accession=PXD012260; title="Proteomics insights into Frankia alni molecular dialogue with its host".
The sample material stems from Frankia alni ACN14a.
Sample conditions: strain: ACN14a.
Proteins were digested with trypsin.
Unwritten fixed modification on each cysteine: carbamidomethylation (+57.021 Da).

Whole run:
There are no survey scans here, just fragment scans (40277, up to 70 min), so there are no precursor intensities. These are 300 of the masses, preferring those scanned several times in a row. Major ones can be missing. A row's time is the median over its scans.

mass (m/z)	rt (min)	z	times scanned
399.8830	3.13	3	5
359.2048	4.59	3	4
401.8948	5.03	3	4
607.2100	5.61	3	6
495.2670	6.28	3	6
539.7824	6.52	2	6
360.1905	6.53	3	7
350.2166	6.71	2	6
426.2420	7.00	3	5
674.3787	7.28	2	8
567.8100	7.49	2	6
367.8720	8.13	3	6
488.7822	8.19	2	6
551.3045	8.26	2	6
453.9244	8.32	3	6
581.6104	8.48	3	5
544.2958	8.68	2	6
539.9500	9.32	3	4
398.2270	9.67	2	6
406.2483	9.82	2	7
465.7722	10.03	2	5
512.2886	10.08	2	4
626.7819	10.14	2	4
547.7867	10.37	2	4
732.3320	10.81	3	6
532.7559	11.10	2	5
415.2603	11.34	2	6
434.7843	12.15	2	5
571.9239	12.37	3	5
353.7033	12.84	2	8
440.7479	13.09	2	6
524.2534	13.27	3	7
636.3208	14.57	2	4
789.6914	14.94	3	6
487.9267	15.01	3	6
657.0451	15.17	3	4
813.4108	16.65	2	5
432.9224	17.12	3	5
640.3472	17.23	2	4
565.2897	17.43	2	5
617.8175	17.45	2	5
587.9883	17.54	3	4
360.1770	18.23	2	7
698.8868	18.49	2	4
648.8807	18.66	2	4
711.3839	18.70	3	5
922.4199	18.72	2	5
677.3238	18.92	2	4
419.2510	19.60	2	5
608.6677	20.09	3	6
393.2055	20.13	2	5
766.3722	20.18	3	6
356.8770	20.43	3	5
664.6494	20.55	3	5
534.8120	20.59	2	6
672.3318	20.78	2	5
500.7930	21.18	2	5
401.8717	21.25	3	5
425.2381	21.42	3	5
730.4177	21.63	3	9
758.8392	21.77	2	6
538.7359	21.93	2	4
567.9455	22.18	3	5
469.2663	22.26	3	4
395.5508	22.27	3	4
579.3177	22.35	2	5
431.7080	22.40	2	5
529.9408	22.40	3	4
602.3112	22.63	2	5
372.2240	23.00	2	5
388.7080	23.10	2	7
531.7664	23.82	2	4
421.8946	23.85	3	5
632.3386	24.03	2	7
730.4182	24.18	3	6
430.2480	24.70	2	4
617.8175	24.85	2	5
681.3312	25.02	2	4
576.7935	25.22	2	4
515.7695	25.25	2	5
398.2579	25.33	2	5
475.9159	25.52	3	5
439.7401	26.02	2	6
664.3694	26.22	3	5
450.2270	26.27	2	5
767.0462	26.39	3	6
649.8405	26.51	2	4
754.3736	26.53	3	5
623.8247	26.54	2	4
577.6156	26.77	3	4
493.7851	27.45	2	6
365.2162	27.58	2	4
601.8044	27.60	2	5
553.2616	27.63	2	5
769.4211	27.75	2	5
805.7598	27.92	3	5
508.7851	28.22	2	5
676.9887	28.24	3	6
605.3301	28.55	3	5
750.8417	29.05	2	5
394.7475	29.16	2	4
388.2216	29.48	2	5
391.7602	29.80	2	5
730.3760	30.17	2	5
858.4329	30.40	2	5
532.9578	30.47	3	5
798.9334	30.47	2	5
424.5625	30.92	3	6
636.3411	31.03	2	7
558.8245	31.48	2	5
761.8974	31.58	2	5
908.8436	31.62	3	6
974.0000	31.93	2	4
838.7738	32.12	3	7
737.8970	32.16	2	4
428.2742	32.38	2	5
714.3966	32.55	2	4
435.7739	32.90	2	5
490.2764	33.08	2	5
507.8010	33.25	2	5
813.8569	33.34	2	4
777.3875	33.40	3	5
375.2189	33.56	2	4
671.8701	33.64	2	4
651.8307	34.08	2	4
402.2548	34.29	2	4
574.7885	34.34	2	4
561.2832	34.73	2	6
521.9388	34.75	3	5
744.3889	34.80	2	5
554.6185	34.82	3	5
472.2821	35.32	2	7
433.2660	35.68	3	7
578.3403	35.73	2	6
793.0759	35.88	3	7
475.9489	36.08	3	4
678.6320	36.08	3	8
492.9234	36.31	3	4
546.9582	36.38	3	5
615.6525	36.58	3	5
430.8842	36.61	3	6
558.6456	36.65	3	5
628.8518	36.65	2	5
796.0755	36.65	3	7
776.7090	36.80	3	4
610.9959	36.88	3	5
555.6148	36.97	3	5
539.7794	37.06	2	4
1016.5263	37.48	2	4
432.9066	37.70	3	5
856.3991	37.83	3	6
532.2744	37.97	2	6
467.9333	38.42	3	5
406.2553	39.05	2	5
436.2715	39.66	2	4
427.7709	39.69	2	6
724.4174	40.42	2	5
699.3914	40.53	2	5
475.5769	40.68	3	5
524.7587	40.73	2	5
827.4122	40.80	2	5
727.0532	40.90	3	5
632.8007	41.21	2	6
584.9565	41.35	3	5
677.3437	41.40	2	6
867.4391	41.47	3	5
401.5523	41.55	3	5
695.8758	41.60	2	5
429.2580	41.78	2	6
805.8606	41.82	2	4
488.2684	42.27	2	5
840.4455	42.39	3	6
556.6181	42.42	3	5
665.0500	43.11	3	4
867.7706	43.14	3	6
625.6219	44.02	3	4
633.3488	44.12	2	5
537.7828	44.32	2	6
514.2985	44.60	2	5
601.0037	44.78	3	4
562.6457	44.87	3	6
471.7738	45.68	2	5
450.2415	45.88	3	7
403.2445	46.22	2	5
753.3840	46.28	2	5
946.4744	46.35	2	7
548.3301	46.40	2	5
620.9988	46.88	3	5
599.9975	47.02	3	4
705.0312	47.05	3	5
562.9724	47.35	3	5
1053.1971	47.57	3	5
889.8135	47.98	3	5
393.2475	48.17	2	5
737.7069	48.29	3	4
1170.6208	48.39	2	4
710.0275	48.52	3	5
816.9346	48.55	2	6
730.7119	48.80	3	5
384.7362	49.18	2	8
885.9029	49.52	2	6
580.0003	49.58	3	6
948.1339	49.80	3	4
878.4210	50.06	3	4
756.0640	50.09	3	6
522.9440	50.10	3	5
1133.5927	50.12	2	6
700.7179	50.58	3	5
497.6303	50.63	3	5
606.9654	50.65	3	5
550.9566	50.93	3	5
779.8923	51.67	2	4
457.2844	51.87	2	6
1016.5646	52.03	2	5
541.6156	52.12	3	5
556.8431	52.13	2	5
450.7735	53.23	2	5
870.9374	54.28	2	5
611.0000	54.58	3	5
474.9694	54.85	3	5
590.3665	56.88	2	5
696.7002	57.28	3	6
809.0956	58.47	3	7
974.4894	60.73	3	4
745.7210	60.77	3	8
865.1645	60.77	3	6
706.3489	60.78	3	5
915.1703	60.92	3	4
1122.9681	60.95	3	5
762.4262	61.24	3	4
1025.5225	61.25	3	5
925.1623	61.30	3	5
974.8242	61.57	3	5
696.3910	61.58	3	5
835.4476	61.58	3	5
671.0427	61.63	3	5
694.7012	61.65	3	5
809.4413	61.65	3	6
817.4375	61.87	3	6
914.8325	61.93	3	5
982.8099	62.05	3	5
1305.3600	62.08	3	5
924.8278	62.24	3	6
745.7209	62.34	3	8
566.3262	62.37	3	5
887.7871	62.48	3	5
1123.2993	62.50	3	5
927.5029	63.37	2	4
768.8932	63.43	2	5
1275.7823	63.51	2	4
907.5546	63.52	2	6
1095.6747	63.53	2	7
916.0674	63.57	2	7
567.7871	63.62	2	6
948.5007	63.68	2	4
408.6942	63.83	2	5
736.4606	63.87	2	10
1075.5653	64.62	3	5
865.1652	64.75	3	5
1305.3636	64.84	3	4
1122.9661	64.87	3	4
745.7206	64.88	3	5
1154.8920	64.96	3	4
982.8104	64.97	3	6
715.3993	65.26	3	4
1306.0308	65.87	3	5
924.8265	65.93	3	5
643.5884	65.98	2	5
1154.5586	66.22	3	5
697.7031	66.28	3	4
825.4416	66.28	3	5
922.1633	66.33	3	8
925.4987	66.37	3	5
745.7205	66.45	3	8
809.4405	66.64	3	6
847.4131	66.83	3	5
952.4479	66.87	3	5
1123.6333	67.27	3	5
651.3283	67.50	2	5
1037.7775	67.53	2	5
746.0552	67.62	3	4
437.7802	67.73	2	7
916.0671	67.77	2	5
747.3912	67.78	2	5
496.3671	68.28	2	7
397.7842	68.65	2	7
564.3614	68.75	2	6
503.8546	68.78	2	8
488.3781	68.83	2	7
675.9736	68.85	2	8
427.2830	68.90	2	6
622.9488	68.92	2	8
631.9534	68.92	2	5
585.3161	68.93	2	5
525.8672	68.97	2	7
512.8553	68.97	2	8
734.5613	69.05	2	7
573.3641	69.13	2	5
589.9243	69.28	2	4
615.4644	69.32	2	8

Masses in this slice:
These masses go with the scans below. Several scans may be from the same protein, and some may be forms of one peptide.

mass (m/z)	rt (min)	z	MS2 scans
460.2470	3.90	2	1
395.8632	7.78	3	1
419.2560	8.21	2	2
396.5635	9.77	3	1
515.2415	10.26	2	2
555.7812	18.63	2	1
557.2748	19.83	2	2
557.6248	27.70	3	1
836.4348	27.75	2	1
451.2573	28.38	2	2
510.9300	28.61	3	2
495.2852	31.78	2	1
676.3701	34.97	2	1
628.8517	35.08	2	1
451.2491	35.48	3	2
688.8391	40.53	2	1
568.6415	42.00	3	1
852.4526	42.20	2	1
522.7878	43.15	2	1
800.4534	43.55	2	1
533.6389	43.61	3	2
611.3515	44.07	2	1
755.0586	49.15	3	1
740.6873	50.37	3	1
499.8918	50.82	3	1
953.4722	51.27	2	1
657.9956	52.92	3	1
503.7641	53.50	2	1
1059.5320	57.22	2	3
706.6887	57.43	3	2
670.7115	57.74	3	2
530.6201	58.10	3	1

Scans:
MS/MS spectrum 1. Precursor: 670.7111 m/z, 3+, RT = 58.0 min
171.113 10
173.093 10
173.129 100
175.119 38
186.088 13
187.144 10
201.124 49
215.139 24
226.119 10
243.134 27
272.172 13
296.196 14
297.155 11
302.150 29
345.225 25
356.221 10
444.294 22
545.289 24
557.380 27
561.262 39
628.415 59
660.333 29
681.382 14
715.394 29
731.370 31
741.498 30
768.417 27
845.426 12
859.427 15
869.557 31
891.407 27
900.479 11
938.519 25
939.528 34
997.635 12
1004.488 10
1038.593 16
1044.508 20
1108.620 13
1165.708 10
Hits:
* VTITSLDDPAQQLALVGLR, probability 99%
Source protein: Uncharacterized protein (FRAAL1240, Q0RRB9)
Peaks accounted for: 171.113 internal-GL, 173.129 a2, 175.119 y1, 187.144 internal-TI-CO, 201.124 b2, 215.139 internal-TI, 296.196 b3-H2O, 297.155 internal-PAQ, 345.225 y3, 444.294 y4, 557.380 y5, 628.415 y6, 741.498 y7, 845.426 b8, 869.557 y8, 1165.708 y11
Another precursor seems to contribute: TVSPQLYIAVGISGAIQHR (3+), giving 681.382 y6, 768.417 y7, 938.519 y9, 1108.620 y11

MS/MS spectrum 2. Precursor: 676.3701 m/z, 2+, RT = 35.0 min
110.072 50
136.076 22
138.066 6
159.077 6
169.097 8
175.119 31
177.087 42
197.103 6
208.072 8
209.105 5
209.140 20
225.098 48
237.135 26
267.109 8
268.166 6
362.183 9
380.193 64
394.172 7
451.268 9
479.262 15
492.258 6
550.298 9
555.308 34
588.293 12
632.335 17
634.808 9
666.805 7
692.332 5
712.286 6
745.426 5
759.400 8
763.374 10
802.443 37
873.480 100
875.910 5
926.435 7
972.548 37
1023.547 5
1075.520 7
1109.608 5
Hits:
* LEHVAGISALADR, probability 99%
Source protein: Uncharacterized protein (FRAAL1240, Q0RRB9)
Peaks accounted for: 110.072 imm. H, 159.077 internal-SA, 175.119 y1, 209.140 internal-HV-CO, 237.135 internal-HV, 267.109 internal-EH, 362.183 b3-H2O, 380.193 b3, 451.268 a4, 479.262 b4, 550.298 b5, 555.308 y11++, 632.335 y6, 745.426 y7, 802.443 y8, 873.480 y9, 972.548 y10, 1109.608 y11

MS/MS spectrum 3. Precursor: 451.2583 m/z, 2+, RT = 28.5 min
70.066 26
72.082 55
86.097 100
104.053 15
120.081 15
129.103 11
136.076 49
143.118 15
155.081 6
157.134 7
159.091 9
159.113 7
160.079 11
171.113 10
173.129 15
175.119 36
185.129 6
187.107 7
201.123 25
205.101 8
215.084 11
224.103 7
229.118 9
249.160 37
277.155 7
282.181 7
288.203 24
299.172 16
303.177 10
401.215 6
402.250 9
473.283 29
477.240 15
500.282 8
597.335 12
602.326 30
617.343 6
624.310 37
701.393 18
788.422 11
Hits:
* LSVEAVGAR, probability 99%
Source protein: Uncharacterized protein (FRAAL1240, Q0RRB9)
Peaks accounted for: 72.082 imm. V, 86.097 imm. L/I, 143.118 internal-AV-CO, 159.113 internal-SV-CO, 171.113 internal-AV, 173.129 a2, 175.119 y1, 187.107 internal-SV, 201.123 b2, 229.118 internal-VE, 282.181 b3-H2O, 299.172 internal-AVGA, 303.177 y3, 402.250 y4, 473.283 y5, 602.326 y6, 701.393 y7, 788.422 y8

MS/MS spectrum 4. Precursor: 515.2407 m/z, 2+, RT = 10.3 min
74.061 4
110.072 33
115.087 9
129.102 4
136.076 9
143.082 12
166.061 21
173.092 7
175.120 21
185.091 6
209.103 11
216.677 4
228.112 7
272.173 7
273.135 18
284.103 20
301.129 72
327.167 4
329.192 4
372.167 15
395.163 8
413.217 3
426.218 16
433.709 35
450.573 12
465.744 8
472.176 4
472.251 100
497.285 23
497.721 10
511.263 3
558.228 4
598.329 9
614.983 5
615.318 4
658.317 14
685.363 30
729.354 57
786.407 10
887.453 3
Hits:
* YHAADPAER, probability 99%
Source protein: 2-methylcitrate dehydratase 2 (prpD, Q0RFS8)
Peaks accounted for: 110.072 imm. H, 115.087 internal-AA-CO, 136.076 imm. Y, 143.082 internal-AA, 175.120 y1, 209.103 internal-HA, 273.135 a2, 301.129 b2, 372.167 b3, 433.709 y8++, 472.251 y4, 558.228 b5, 658.317 y6, 729.354 y7

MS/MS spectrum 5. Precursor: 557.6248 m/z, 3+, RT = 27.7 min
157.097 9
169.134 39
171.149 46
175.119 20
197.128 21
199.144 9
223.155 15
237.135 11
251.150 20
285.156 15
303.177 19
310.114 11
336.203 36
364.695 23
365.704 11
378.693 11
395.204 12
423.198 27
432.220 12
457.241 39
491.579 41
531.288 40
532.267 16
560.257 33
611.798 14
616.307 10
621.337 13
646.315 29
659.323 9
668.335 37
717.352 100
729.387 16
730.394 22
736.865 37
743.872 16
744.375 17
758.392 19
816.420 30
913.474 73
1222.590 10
Hits:
* VVHLGDHPVADVEGAR, probability 99%
Source protein: Uncharacterized protein (FRAAL1240, Q0RRB9)
Peaks accounted for: 169.134 internal-PV-CO, 171.149 a2, 175.119 y1, 197.128 internal-PV, 199.144 b2, 223.155 internal-HL-CO, 237.135 internal-VH, 251.150 internal-HL, 303.177 y3, 310.114 internal-GDH, 336.203 b3, 423.198 internal-HLGD, 432.220 y4, 457.241 y9++, 491.579 y14+++, 531.288 y5, 611.798 y12++, 621.337 b6, 646.315 y6, 668.335 y13++, 717.352 y7, 730.394 a7, 736.865 y14++, 758.392 b7, 816.420 y8, 913.474 y9, 1222.590 y12

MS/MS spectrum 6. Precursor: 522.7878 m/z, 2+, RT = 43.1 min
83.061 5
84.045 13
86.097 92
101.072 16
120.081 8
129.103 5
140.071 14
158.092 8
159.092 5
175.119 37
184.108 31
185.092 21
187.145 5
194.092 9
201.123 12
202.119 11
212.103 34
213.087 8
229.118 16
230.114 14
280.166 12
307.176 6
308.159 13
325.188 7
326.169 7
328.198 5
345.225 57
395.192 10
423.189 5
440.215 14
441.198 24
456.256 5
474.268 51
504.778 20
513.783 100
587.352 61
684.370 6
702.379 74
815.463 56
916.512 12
Hits:
* QTLDLEGLR, probability 99%
Source protein: Uncharacterized protein (FRAAL1240, Q0RRB9)
Peaks accounted for: 84.045 imm. E-H2O, 86.097 imm. L/I, 101.072 a1, 158.092 y1-NH3, 175.119 y1, 201.123 internal-LD-CO, 202.119 a2, 212.103 b2-H2O, 213.087 b2-NH3, 229.118 internal-LD, 230.114 b2, 325.188 b3-H2O, 326.169 b3-NH3, 328.198 y3-NH3, 345.225 y3, 440.215 b4-H2O, 441.198 b4-NH3, 456.256 y4-H2O, 474.268 y4, 513.783 precursor-H2O++, 587.352 y5, 684.370 y6-H2O, 702.379 y6, 815.463 y7, 916.512 y8

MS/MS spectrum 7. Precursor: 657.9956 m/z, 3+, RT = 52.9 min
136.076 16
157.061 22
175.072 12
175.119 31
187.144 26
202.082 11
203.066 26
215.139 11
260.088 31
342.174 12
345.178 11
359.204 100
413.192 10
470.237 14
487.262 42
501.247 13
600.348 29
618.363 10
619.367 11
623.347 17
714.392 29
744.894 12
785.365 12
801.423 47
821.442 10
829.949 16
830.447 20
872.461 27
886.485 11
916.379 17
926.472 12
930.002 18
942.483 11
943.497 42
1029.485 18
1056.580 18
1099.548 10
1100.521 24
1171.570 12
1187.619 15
Hits:
* SDGLFQHMLAASNLQPSR, probability 99%
Source protein: Uncharacterized protein (FRAAL1240, Q0RRB9)
Peaks accounted for: 175.072 a2, 175.119 y1, 202.082 internal-SN, 203.066 b2, 260.088 b3, 342.174 y3-NH3, 359.204 y3, 413.192 internal-FQH, 470.237 y4-NH3, 487.262 y4, 600.348 y5, 714.392 y6, 785.365 b7, 801.423 y7, 872.461 y8, 926.472 y9-NH3, 943.497 y9, 1029.485 b9, 1056.580 y10, 1100.521 b10, 1187.619 y11

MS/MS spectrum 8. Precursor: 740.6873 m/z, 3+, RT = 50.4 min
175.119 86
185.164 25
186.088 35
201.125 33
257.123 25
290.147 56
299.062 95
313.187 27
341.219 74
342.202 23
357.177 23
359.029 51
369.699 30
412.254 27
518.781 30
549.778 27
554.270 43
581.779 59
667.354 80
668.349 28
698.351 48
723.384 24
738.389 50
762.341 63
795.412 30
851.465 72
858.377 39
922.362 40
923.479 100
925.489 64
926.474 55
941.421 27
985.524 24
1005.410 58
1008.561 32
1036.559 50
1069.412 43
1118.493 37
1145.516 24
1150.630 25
Hits:
* LLGGEFCGAEYDLGHQVQAR, probability 60%
Source protein: UDP glucose epimerase (Partial) (FRAAL2584, Q0RML9), if the peptide is right
Peaks accounted for: 175.119 y1, 341.219 b4, 357.177 y3-NH3, 369.699 y6++, 738.389 y6, 795.412 y7

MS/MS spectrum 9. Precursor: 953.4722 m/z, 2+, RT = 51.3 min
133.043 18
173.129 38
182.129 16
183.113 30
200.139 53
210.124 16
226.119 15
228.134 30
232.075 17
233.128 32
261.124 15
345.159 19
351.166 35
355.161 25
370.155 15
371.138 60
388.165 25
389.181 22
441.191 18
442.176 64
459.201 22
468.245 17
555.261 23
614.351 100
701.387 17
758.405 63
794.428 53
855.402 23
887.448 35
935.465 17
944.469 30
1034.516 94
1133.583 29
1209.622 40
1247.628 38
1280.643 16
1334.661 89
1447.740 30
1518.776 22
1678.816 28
Hits:
* QVCALSNVFEGSPQELK, probability 99%
Source protein: Uncharacterized protein (FRAAL1240, Q0RRB9)
Peaks accounted for: 133.043 imm. C(cam), 200.139 a2, 210.124 b2-H2O, 226.119 internal-PQ, 228.134 b2, 232.075 internal-CA, 345.159 internal-CAL, 355.161 internal-PQE, 370.155 b3-H2O, 371.138 b3-NH3, 388.165 b3, 441.191 b4-H2O, 442.176 b4-NH3, 459.201 b4, 468.245 internal-PQEL, 555.261 b5-NH3, 614.351 y5, 701.387 y6, 758.405 y7, 855.402 b8-NH3, 887.448 y8, 944.469 precursor-H2O++, 1034.516 y9, 1133.583 y10, 1247.628 y11, 1334.661 y12, 1447.740 y13, 1518.776 y14, 1678.816 y15

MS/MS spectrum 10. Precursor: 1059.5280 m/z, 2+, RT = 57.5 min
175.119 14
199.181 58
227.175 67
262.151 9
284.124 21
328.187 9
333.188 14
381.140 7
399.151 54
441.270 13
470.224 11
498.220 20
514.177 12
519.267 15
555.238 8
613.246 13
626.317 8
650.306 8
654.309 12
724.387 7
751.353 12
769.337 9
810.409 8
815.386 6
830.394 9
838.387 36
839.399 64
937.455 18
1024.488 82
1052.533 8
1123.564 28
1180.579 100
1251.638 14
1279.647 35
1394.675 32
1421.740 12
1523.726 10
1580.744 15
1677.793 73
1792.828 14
Hits:
* LLVDPGEDVGVSVSTMWASR, probability 99%
Source protein: Uncharacterized protein (FRAAL1240, Q0RRB9)
Peaks accounted for: 175.119 y1, 199.181 a2, 227.175 b2, 262.151 y2, 284.124 internal-PGE, 328.187 internal-LVD, 333.188 y3, 399.151 internal-DPGE, 441.270 b4, 498.220 internal-PGEDV, 519.267 y4, 555.238 internal-PGEDVG, 650.306 y5, 724.387 b7, 751.353 y6, 830.394 y16-H2O++, 838.387 y7, 937.455 y8, 1024.488 y9, 1123.564 y10, 1180.579 y11, 1279.647 y12, 1394.675 y13, 1523.726 y14, 1580.744 y15, 1677.793 y16, 1792.828 y17

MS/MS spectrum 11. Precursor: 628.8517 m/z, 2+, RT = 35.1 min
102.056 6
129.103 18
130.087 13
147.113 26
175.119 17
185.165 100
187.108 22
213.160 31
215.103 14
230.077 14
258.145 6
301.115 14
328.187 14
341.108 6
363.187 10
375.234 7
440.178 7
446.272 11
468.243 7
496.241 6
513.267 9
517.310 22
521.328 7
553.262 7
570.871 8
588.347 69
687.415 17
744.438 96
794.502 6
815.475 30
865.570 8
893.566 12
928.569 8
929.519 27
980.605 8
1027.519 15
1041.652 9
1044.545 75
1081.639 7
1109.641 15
Hits:
* VIDNAGVAAASLR, probability 99%
Source protein: 2-methylcitrate dehydratase 2 (prpD, Q0RFS8)
Peaks accounted for: 175.119 y1, 185.165 a2, 213.160 b2, 230.077 internal-DN, 301.115 internal-DNA, 328.187 b3, 375.234 y3, 446.272 y4, 496.241 b5-NH3, 513.267 b5, 517.310 y5, 553.262 b6-NH3, 588.347 y6, 687.415 y7, 744.438 y8, 815.475 y9, 929.519 y10, 1027.519 y11-NH3, 1044.545 y11

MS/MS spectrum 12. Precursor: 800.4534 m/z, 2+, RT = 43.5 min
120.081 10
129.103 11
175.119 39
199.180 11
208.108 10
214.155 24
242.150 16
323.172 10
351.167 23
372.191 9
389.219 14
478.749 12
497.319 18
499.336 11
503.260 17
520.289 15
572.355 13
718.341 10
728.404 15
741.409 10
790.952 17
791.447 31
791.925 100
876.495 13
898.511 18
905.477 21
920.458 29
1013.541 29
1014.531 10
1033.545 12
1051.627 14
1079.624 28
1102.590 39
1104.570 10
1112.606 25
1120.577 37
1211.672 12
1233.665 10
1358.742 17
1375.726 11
Hits:
* QIFVVDVAGGDKVPR, probability 80%
Peaks accounted for: 120.081 imm. F, 175.119 y1, 214.155 a2, 242.150 b2, 372.191 b3-NH3, 389.219 b3, 499.336 y4, 728.404 y7, 791.447 precursor-H2O++, 898.511 y9, 1013.541 y10, 1112.606 y11, 1211.672 y12, 1358.742 y13

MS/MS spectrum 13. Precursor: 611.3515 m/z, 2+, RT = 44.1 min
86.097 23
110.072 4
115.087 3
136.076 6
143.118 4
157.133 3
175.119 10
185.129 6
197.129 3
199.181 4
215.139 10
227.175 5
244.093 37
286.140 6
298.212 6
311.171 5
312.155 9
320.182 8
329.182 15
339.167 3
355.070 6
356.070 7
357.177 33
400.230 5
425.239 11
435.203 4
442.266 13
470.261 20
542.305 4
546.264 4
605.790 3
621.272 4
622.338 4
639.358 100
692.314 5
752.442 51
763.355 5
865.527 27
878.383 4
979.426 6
Hits:
* GDALILPAAGPAR, probability 99%
Source protein: Uncharacterized protein (FRAAL1240, Q0RRB9)
Peaks accounted for: 86.097 imm. L/I, 157.133 internal-AL-CO, 175.119 y1, 185.129 internal-AL, 199.181 internal-LI-CO, 227.175 internal-LI, 244.093 b3, 298.212 internal-ALI, 320.182 y7++, 329.182 a4, 339.167 b4-H2O, 357.177 b4, 400.230 y4, 442.266 a5, 470.261 b5, 542.305 y6, 639.358 y7, 752.442 y8, 865.527 y9

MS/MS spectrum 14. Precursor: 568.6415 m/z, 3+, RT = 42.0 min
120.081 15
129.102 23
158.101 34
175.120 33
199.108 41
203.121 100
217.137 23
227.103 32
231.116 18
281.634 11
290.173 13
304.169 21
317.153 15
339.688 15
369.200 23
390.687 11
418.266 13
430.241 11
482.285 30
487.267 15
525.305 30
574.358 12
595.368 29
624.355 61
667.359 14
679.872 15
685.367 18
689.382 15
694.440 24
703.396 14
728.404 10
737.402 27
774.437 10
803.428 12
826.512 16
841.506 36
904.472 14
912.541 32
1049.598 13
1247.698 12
Hits:
* MVPEPTHAFVLLGHR, probability 99%
Source protein: Uncharacterized protein (FRAAL1240, Q0RRB9)
Peaks accounted for: 120.081 imm. F, 175.120 y1, 199.108 internal-PT, 203.121 a2, 227.103 internal-PE, 231.116 b2, 369.200 y3, 482.285 y4, 525.305 y9++, 595.368 y5, 624.355 y11++, 679.872 y12-H2O++, 694.440 y6, 728.404 y13-H2O++, 737.402 y13++, 841.506 y7, 912.541 y8, 1049.598 y9, 1247.698 y11

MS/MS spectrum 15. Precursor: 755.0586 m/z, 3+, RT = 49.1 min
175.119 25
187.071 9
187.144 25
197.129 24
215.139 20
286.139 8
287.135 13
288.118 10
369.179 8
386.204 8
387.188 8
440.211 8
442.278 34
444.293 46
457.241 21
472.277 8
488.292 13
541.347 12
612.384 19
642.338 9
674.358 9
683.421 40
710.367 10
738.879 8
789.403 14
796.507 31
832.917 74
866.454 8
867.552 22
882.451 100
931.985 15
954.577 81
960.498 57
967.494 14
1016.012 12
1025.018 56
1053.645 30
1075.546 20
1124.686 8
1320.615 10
Hits:
* LTEGVVSTEEQDRFLDVAVR, probability 99%
Source protein: 2-methylcitrate dehydratase 2 (prpD, Q0RFS8)
Peaks accounted for: 175.119 y1, 187.071 internal-EG, 187.144 a2, 197.129 b2-H2O, 215.139 b2, 286.139 internal-EGV, 288.118 internal-TEG, 387.188 internal-TEGV, 444.293 y4, 488.292 y8++, 674.358 y11++, 738.879 y12++, 789.403 y13++, 832.917 y14++, 882.451 y15++, 931.985 y16++, 960.498 y17++, 1016.012 y18-H2O++, 1025.018 y18++, 1075.546 y19++
Another precursor seems to contribute: AVTNAVSAIAAVPAVR (2+), giving 386.204 b4, 442.278 y4, 457.241 b5, 541.347 y5, 612.384 y6, 683.421 y7, 796.507 y8, 954.577 y10, 1053.645 y11, 1124.686 y12

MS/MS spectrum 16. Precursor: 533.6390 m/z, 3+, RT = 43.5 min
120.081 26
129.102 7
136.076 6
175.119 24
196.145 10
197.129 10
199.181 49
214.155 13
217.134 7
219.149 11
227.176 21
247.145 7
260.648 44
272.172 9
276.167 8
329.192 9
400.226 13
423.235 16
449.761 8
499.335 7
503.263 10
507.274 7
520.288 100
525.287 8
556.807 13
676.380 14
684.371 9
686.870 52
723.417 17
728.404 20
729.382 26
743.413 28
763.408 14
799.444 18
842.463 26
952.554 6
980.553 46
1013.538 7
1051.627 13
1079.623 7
Hits:
* LLNRPELSGVPFTR, probability 99%
Source protein: Uncharacterized protein (FRAAL1240, Q0RRB9)
Peaks accounted for: 120.081 imm. F, 175.119 y1, 197.129 internal-VP, 199.181 a2, 227.176 b2, 260.648 y4++, 276.167 y2, 423.235 y3, 520.288 y4, 676.380 y6, 686.870 y12++, 723.417 b6, 743.413 y13++, 763.408 y7, 952.554 a9, 980.553 b9, 1051.627 a10, 1079.623 b10

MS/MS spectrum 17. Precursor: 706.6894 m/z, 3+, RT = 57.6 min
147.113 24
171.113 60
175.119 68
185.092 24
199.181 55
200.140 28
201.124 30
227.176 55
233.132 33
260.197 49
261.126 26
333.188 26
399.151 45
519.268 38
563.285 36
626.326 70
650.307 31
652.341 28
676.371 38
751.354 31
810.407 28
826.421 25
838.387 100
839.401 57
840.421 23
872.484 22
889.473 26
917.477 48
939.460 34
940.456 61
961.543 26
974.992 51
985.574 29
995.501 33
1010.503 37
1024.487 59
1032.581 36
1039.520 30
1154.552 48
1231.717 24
Same neutral mass as scan 10, at another charge and at about the same time. Shared peaks include scan 10's b2, y1, y3, y4, y5, y6, y7 and y9.
Hits:
* LLVDPGEDVGVSVSTMWASR, probability 99%
Source protein: Uncharacterized protein (FRAAL1240, Q0RRB9)
Peaks accounted for: 175.119 y1, 199.181 a2, 227.176 b2, 333.188 y3, 399.151 internal-DPGE, 519.268 y4, 650.307 y5, 751.354 y6, 838.387 y7, 995.501 b10, 1024.487 y9

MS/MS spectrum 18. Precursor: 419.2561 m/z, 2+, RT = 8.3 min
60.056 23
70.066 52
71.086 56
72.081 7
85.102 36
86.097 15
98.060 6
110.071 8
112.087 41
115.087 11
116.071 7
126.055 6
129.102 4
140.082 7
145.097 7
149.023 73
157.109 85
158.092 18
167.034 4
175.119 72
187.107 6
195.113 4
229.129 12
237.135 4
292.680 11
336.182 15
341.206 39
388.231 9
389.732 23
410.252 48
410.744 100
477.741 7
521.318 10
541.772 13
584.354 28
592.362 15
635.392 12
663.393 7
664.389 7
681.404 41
Hits:
* RPPVAAAR, probability 99%
Source protein: 2-methylcitrate dehydratase 2 (prpD, Q0RFS8)
Peaks accounted for: 70.066 imm. P, 72.081 imm. V, 112.087 imm. R-NH3, 157.109 y1-H2O, 158.092 y1-NH3, 175.119 y1, 195.113 internal-PP, 229.129 y2-NH3, 237.135 b2-NH3, 292.680 y6++, 341.206 y7++, 388.231 y4, 410.252 precursor-H2O++, 410.744 precursor-NH3++, 521.318 b5, 584.354 y6, 592.362 b6, 663.393 b7, 681.404 y7

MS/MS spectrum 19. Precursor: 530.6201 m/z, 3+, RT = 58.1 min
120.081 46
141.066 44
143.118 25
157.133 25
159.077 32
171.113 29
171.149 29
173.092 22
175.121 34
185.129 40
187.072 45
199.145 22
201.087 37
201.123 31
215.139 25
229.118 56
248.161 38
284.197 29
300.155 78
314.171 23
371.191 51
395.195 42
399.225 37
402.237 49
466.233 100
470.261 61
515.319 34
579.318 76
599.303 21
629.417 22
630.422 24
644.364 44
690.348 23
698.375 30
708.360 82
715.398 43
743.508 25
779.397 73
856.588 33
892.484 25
Hits:
* ADLAVVELAELAM(+15.99)TK, probability 99%
Source protein: Uncharacterized protein (FRAAL1240, Q0RRB9)
Peaks accounted for: 143.118 internal-AV-CO, 157.133 internal-LA-CO, 159.077 a2, 171.113 internal-AV, 171.149 internal-VV-CO, 173.092 internal-AE-CO, 185.129 internal-LA, 187.072 b2, 199.145 internal-VV, 201.087 internal-AE, 201.123 internal-DL-CO, 229.118 internal-DL, 248.161 y2, 284.197 internal-LAV, 300.155 b3, 314.171 internal-ELA, 371.191 b4, 395.195 y3, 399.225 internal-DLAV, 402.237 y4-CH4SO, 466.233 y4, 470.261 b5, 515.319 y5-CH4SO, 579.318 y5, 644.364 y6-CH4SO, 690.348 y6-H2O, 698.375 b7, 708.360 y6, 715.398 y7-CH4SO, 779.397 y7, 892.484 y8

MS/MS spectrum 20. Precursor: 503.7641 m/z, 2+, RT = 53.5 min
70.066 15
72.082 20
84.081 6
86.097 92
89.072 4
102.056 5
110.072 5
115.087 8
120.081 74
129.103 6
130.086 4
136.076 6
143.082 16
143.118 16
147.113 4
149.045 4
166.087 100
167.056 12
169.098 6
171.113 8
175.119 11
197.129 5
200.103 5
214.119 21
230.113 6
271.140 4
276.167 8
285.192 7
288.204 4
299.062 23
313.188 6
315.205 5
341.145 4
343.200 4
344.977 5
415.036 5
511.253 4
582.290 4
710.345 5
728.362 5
Hits:
* AAAVGETAGIF, probability 99%
Source protein: 2-methylcitrate dehydratase 2 (prpD, Q0RFS8)
Peaks accounted for: 72.082 imm. V, 86.097 imm. L/I, 102.056 imm. E, 115.087 a2, 120.081 imm. F, 143.082 b2, 143.118 internal-AV-CO, 166.087 y1, 171.113 internal-AV, 214.119 b3, 230.113 internal-TAG, 285.192 a4, 313.188 b4, 343.200 internal-TAGI, 582.290 b7-H2O, 710.345 b9-H2O, 728.362 b9

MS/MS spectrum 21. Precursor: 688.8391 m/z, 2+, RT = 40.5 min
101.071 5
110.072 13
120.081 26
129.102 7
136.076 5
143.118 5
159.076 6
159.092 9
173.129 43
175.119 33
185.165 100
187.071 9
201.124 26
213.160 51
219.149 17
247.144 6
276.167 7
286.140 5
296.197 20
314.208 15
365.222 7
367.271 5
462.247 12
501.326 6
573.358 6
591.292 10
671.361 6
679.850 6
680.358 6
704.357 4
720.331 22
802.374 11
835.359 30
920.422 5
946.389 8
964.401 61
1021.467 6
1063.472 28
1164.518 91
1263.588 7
Hits:
* IVTVEDEEWTR, probability 99%
Source protein: 2-methylcitrate dehydratase 2 (prpD, Q0RFS8)
Peaks accounted for: 159.092 imm. W, 173.129 internal-VT-CO, 175.119 y1, 185.165 a2, 201.124 internal-VT, 213.160 b2, 276.167 y2, 296.197 b3-H2O, 314.208 b3, 462.247 y3, 591.292 y4, 720.331 y5, 835.359 y6, 946.389 y7-H2O, 964.401 y7, 1063.472 y8, 1164.518 y9, 1263.588 y10

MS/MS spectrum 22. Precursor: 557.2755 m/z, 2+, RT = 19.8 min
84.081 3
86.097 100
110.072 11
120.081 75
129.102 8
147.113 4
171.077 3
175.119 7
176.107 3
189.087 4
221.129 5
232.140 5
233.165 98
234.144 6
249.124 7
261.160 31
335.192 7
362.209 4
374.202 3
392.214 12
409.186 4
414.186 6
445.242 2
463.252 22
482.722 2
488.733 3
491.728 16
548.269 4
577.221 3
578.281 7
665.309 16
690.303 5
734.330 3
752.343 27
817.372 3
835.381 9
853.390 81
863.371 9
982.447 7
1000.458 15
Hits:
* IFTSSDAGTSK, probability 99%
Source protein: Uncharacterized protein (FRAAL1240, Q0RRB9)
Peaks accounted for: 84.081 imm. K-NH3, 86.097 imm. L/I, 120.081 imm. F, 129.102 y1-H2O, 147.113 y1, 171.077 internal-TS-H2O, 189.087 internal-TS, 221.129 internal-FT-CO, 233.165 a2, 234.144 y2, 249.124 internal-FT, 261.160 b2, 335.192 y3, 362.209 b3, 374.202 y4-H2O, 392.214 y4, 445.242 y5-H2O, 463.252 y5, 491.728 y10-H2O++, 548.269 precursor-H2O++, 578.281 y6, 665.309 y7, 734.330 y8-H2O, 752.343 y8, 835.381 y9-H2O, 853.390 y9, 982.447 y10-H2O, 1000.458 y10

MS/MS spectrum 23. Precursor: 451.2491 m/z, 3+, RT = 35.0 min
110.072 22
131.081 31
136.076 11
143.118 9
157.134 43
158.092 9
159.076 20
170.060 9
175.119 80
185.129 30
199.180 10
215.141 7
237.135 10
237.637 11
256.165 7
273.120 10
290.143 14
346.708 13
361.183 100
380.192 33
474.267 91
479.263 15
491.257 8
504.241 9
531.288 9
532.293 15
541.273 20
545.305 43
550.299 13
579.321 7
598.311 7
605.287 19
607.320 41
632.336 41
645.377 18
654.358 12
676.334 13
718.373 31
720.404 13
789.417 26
The same neutral mass as scan 2, at another charge and at about the same time. The peaks in common include that scan's b3, b4, b5, y1 and y6.
Hits:
* LEHVAGISALADR, probability 99%
Source protein: Uncharacterized protein (FRAAL1240, Q0RRB9)
Peaks accounted for: 110.072 imm. H, 131.081 internal-SA-CO, 157.134 internal-AL-CO, 158.092 y1-NH3, 159.076 internal-SA, 175.119 y1, 185.129 internal-AL, 215.141 a2, 237.135 internal-HV, 237.637 y4++, 256.165 internal-ALA, 273.120 y2-NH3, 290.143 y2, 361.183 y3, 380.192 b3, 474.267 y4, 479.263 b4, 532.293 b5-H2O, 545.305 y5, 550.299 b5, 579.321 a6, 607.320 b6, 632.336 y6, 720.404 b7

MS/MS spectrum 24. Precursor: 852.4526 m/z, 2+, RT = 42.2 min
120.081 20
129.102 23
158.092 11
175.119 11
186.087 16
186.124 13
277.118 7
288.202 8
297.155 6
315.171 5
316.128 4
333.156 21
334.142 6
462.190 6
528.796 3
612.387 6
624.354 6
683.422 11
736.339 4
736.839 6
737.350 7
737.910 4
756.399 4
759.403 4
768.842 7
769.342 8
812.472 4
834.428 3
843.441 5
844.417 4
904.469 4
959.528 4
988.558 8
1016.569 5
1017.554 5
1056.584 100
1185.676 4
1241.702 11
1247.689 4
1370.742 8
Hits:
* NAFEGKPFEAGPAVLR via the M+1 peak, probability 90%
Source protein: Probable phosphoglycerate mutase (Phosphoglyceromutase) (PGAM) (FRAAL0998, Q0RS02)
Peaks accounted for: 120.081 imm. F, 158.092 a2, 175.119 y1, 186.087 b2, 186.124 internal-GK, 277.118 internal-FE, 288.202 y2, 297.155 internal-AGPA, 316.128 b3-NH3, 333.156 b3, 334.142 internal-FEG, 528.796 y10++, 612.387 y6, 683.422 y7, 759.403 y14++, 812.472 y8, 843.441 precursor-NH3++, 959.528 y9, 1056.584 y10, 1241.702 y12, 1370.742 y13

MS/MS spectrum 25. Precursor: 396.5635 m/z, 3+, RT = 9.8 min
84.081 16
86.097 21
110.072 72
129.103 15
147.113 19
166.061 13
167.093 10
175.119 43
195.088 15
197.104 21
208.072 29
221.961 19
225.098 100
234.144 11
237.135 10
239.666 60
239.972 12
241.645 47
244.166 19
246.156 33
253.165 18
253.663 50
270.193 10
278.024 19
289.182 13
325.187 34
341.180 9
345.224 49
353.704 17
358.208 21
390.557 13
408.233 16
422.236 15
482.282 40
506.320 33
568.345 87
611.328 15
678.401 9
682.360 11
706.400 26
Hits:
* LRVHAEHVAR, probability 99%
Source protein: Uncharacterized protein (FRAAL1240, Q0RRB9)
Peaks accounted for: 86.097 imm. L/I, 110.072 imm. H, 175.119 y1, 237.135 internal-VH, 241.645 y4++, 246.156 y2, 253.165 b2-NH3, 253.663 b4++, 270.193 b2, 289.182 b5++, 345.224 y3, 353.704 b6++, 390.557 precursor-H2O+++, 422.236 b7++, 482.282 y4, 506.320 b4, 611.328 y5, 678.401 a6, 682.360 y6, 706.400 b6

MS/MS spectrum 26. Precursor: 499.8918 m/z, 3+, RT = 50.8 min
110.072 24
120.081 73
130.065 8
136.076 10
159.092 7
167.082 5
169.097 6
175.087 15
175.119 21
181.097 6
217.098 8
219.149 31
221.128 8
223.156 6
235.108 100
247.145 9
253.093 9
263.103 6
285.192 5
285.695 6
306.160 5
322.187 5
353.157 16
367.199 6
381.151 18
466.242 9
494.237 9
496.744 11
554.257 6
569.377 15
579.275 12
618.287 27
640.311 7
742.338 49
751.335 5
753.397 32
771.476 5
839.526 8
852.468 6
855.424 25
Hits:
* DFGADHIYCLMR, probability 99%
Source protein: Uncharacterized protein (FRAAL1240, Q0RRB9)
Peaks accounted for: 110.072 imm. H, 120.081 imm. F, 136.076 imm. Y, 175.119 y1, 235.108 a2, 253.093 internal-DH, 263.103 b2, 306.160 y2, 381.151 internal-GADH, 496.744 y7++, 554.257 y8++, 579.275 y4, 618.287 y10++, 742.338 y5, 855.424 y6
Another precursor seems to contribute: FVLCLGYK (2+), giving 247.145 b2, 367.199 y3, 640.311 y5, 753.397 y6, 852.468 y7

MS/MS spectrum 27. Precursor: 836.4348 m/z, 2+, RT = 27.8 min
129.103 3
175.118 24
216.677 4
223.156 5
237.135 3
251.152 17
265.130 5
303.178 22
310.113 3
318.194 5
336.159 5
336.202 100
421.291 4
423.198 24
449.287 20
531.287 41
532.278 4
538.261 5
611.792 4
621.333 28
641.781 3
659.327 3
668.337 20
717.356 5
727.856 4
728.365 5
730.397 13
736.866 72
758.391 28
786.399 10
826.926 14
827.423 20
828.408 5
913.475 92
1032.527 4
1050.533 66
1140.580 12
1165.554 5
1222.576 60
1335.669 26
Hits:
* VVHLGDHPVADVEGAR via the M+1 peak, probability 99%
Source protein: Uncharacterized protein (FRAAL1240, Q0RRB9)
Peaks accounted for: 175.118 y1, 223.156 internal-HL-CO, 237.135 internal-VH, 251.152 internal-HL, 303.178 y3, 310.113 internal-GDH, 318.194 b3-H2O, 336.202 b3, 421.291 a4, 423.198 internal-HLGD, 449.287 b4, 531.287 y5, 611.792 y12++, 621.333 b6, 659.327 y13-H2O++, 668.337 y13++, 717.356 y7, 727.856 y14-H2O++, 730.397 a7, 736.866 y14++, 758.391 b7, 786.399 y15++, 826.926 precursor-H2O++, 827.423 precursor-NH3++, 913.475 y9, 1032.527 y10-H2O, 1050.533 y10, 1140.580 b11, 1165.554 y11, 1222.576 y12, 1335.669 y13

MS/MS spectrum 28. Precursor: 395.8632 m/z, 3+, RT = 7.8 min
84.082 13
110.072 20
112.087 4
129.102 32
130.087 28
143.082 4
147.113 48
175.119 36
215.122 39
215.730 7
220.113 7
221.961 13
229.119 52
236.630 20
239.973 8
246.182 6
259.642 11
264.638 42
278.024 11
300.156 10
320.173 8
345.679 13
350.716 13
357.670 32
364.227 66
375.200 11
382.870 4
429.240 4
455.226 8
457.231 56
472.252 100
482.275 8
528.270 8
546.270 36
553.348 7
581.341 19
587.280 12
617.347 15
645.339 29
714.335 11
Against scan 4, the neutral mass is about 156.10 Da heavier. The peaks in common include scan 4's y1 and y4. Shifted by that mass: scan 4's b2 to 457.231 (b3 here), b3 to 528.270 (b4 here), b5 to 714.335 (b6 here).
Hits:
* RYHAADPAER, probability 99%
Source protein: 2-methylcitrate dehydratase 2 (prpD, Q0RFS8)
Peaks accounted for: 110.072 imm. H, 112.087 imm. R-NH3, 143.082 internal-AA, 175.119 y1, 220.113 b3-H2O++, 229.119 b3++, 236.630 y4++, 264.638 b4++, 300.156 b5++, 320.173 b2, 357.670 b6++, 375.200 y3, 429.240 a3, 455.226 y4-NH3, 457.231 b3, 472.252 y4, 528.270 b4, 587.280 y5, 714.335 b6

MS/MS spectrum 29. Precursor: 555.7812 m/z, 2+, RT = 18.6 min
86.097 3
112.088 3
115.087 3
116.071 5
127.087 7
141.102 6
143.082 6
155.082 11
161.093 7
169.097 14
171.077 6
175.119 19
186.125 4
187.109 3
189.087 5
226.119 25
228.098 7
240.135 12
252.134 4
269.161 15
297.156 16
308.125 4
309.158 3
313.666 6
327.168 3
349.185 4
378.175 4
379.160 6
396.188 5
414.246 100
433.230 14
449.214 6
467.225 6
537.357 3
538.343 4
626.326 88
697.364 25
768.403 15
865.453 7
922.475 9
Hits:
* STGPAAPDPAAR, probability 99%
Source protein: Membrane protein (FRAAL2086, Q0RP00)
Peaks accounted for: 112.088 imm. R-NH3, 115.087 internal-AA-CO, 127.087 internal-GP-CO, 141.102 internal-PA-CO, 143.082 internal-AA, 155.082 internal-GP, 161.093 a2, 169.097 internal-PA, 171.077 b2-H2O, 175.119 y1, 189.087 b2, 226.119 internal-GPA, 228.098 b3-H2O, 240.135 internal-PAA, 297.156 internal-GPAA, 313.666 y6++, 327.168 internal-TGPA, 349.185 y7++, 396.188 b5-H2O, 414.246 y4, 433.230 y9++, 467.225 b6-H2O, 626.326 y6, 697.364 y7, 768.403 y8, 865.453 y9, 922.475 y10

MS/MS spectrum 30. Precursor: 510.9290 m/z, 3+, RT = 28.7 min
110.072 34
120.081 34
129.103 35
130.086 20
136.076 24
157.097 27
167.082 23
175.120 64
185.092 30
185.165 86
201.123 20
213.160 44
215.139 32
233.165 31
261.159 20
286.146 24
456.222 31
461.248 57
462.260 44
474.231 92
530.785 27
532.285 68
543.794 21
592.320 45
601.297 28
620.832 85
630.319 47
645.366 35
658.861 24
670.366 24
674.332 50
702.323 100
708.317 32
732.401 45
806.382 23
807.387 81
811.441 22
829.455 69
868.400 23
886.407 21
Hits:
* RSETPMPSLASAGAR, probability 99%
Source protein: Uncharacterized protein (FRAAL1240, Q0RRB9)
Peaks accounted for: 175.120 y1, 286.146 b5++, 456.222 b4-H2O, 461.248 y5, 474.231 b4, 532.285 y6, 645.366 y7, 674.332 a6, 702.323 b6, 732.401 y8, 811.441 y9-H2O, 829.455 y9, 868.400 b8-H2O, 886.407 b8

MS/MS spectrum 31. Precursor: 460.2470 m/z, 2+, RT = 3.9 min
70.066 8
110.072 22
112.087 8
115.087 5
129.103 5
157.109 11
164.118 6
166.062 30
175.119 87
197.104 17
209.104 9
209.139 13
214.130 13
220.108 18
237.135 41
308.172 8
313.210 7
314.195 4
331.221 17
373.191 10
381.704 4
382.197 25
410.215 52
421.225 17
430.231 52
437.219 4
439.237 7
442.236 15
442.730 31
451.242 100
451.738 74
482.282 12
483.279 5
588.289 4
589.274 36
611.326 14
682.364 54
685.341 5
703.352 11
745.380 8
Hits:
* VHAEHVAR via the M+1 peak, probability 85%
Source protein: Uncharacterized protein (FRAAL1240, Q0RRB9)
Peaks accounted for: 110.072 imm. H, 112.087 imm. R-NH3, 157.109 y1-H2O, 175.119 y1, 209.104 internal-HA, 209.139 a2, 237.135 b2, 308.172 b3, 410.215 y7++, 437.219 b4, 482.282 y4, 611.326 y5, 682.364 y6

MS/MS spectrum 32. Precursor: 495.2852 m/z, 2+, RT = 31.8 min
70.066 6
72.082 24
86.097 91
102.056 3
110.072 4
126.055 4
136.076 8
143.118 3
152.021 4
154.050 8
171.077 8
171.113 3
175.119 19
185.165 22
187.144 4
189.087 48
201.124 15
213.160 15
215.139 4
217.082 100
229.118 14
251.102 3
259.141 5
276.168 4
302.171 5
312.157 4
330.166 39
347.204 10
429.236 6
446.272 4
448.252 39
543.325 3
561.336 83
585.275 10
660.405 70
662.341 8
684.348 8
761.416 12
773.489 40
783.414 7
Hits:
* SEIVLTATR, probability 99%
Source protein: Uncharacterized protein (FRAAL1240, Q0RRB9)
Peaks accounted for: 72.082 imm. V, 86.097 imm. L/I, 102.056 imm. E, 175.119 y1, 185.165 internal-IV-CO, 187.144 internal-LT-CO, 189.087 a2, 213.160 internal-IV, 215.139 internal-LT, 217.082 b2, 259.141 y2-NH3, 276.168 y2, 302.171 a3, 312.157 b3-H2O, 330.166 b3, 347.204 y3, 429.236 b4, 448.252 y4, 543.325 y5-H2O, 561.336 y5, 660.405 y6, 773.489 y7

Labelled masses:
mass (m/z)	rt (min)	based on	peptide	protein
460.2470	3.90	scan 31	VHAEHVAR via the M+1 peak	Uncharacterized protein (Q0RRB9)
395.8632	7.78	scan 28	RYHAADPAER	prpD
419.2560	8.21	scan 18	RPPVAAAR	prpD
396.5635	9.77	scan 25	LRVHAEHVAR	Uncharacterized protein (Q0RRB9)
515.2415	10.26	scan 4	YHAADPAER	prpD
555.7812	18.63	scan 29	STGPAAPDPAAR	Membrane protein (Q0RP00)
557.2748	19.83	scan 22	IFTSSDAGTSK	Uncharacterized protein (Q0RRB9)
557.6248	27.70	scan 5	VVHLGDHPVADVEGAR	Uncharacterized protein (Q0RRB9)
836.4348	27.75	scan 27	VVHLGDHPVADVEGAR via the M+1 peak	Uncharacterized protein (Q0RRB9)
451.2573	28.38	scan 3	LSVEAVGAR	Uncharacterized protein (Q0RRB9)
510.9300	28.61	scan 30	RSETPMPSLASAGAR	Uncharacterized protein (Q0RRB9)
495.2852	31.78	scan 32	SEIVLTATR	Uncharacterized protein (Q0RRB9)
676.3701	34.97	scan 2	LEHVAGISALADR	Uncharacterized protein (Q0RRB9)
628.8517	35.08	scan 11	VIDNAGVAAASLR	prpD
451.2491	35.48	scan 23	LEHVAGISALADR	Uncharacterized protein (Q0RRB9)
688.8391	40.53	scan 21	IVTVEDEEWTR	prpD
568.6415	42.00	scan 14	MVPEPTHAFVLLGHR	Uncharacterized protein (Q0RRB9)
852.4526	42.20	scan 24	NAFEGKPFEAGPAVLR via the M+1 peak	Probable phosphoglycerate mutase (Phosphoglyceromutase) (PGAM) (Q0RS02)
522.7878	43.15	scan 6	QTLDLEGLR	Uncharacterized protein (Q0RRB9)
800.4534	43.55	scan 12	QIFVVDVAGGDKVPR (uncertain)	-
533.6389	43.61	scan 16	LLNRPELSGVPFTR	Uncharacterized protein (Q0RRB9)
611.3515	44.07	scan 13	GDALILPAAGPAR	Uncharacterized protein (Q0RRB9)
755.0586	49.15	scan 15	LTEGVVSTEEQDRFLDVAVR	prpD
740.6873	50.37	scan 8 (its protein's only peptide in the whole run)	LLGGEFCGAEYDLGHQVQAR (uncertain)	UDP glucose epimerase (Partial) (Q0RML9), if the peptide is right (rests on one peptide)
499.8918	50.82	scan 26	DFGADHIYCLMR	Uncharacterized protein (Q0RRB9)
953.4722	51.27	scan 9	QVCALSNVFEGSPQELK	Uncharacterized protein (Q0RRB9)
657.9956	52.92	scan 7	SDGLFQHMLAASNLQPSR	Uncharacterized protein (Q0RRB9)
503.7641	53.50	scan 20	AAAVGETAGIF	prpD
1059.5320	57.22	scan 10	LLVDPGEDVGVSVSTMWASR	Uncharacterized protein (Q0RRB9)
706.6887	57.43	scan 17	LLVDPGEDVGVSVSTMWASR	Uncharacterized protein (Q0RRB9)
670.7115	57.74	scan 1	VTITSLDDPAQQLALVGLR	Uncharacterized protein (Q0RRB9)
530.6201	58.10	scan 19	ADLAVVELAELAM(+15.99)TK	Uncharacterized protein (Q0RRB9)

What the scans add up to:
- Scans 1, 2, 3, 5, 6, 7, 9, 10, 13, 14, 16, 17, 19, 22, 23, 25, 26, 27, 30, 31 and 32: 18 peptides of Uncharacterized protein (FRAAL1240, Q0RRB9). These scans cover residues 34-48, 67-76, 124-138, 159-217, 235-243, 309-320, 328-364, 386-398, 421-429, 575-589, 725-733, 766-784 and 831-843 of its 862 residues.
- Scans 4, 11, 15, 18, 20, 21 and 28: 7 peptides of 2-methylcitrate dehydratase 2 (prpD, Q0RFS8). These scans cover residues 33-53, 375-395, 440-459 and 478-488 of its 488 residues.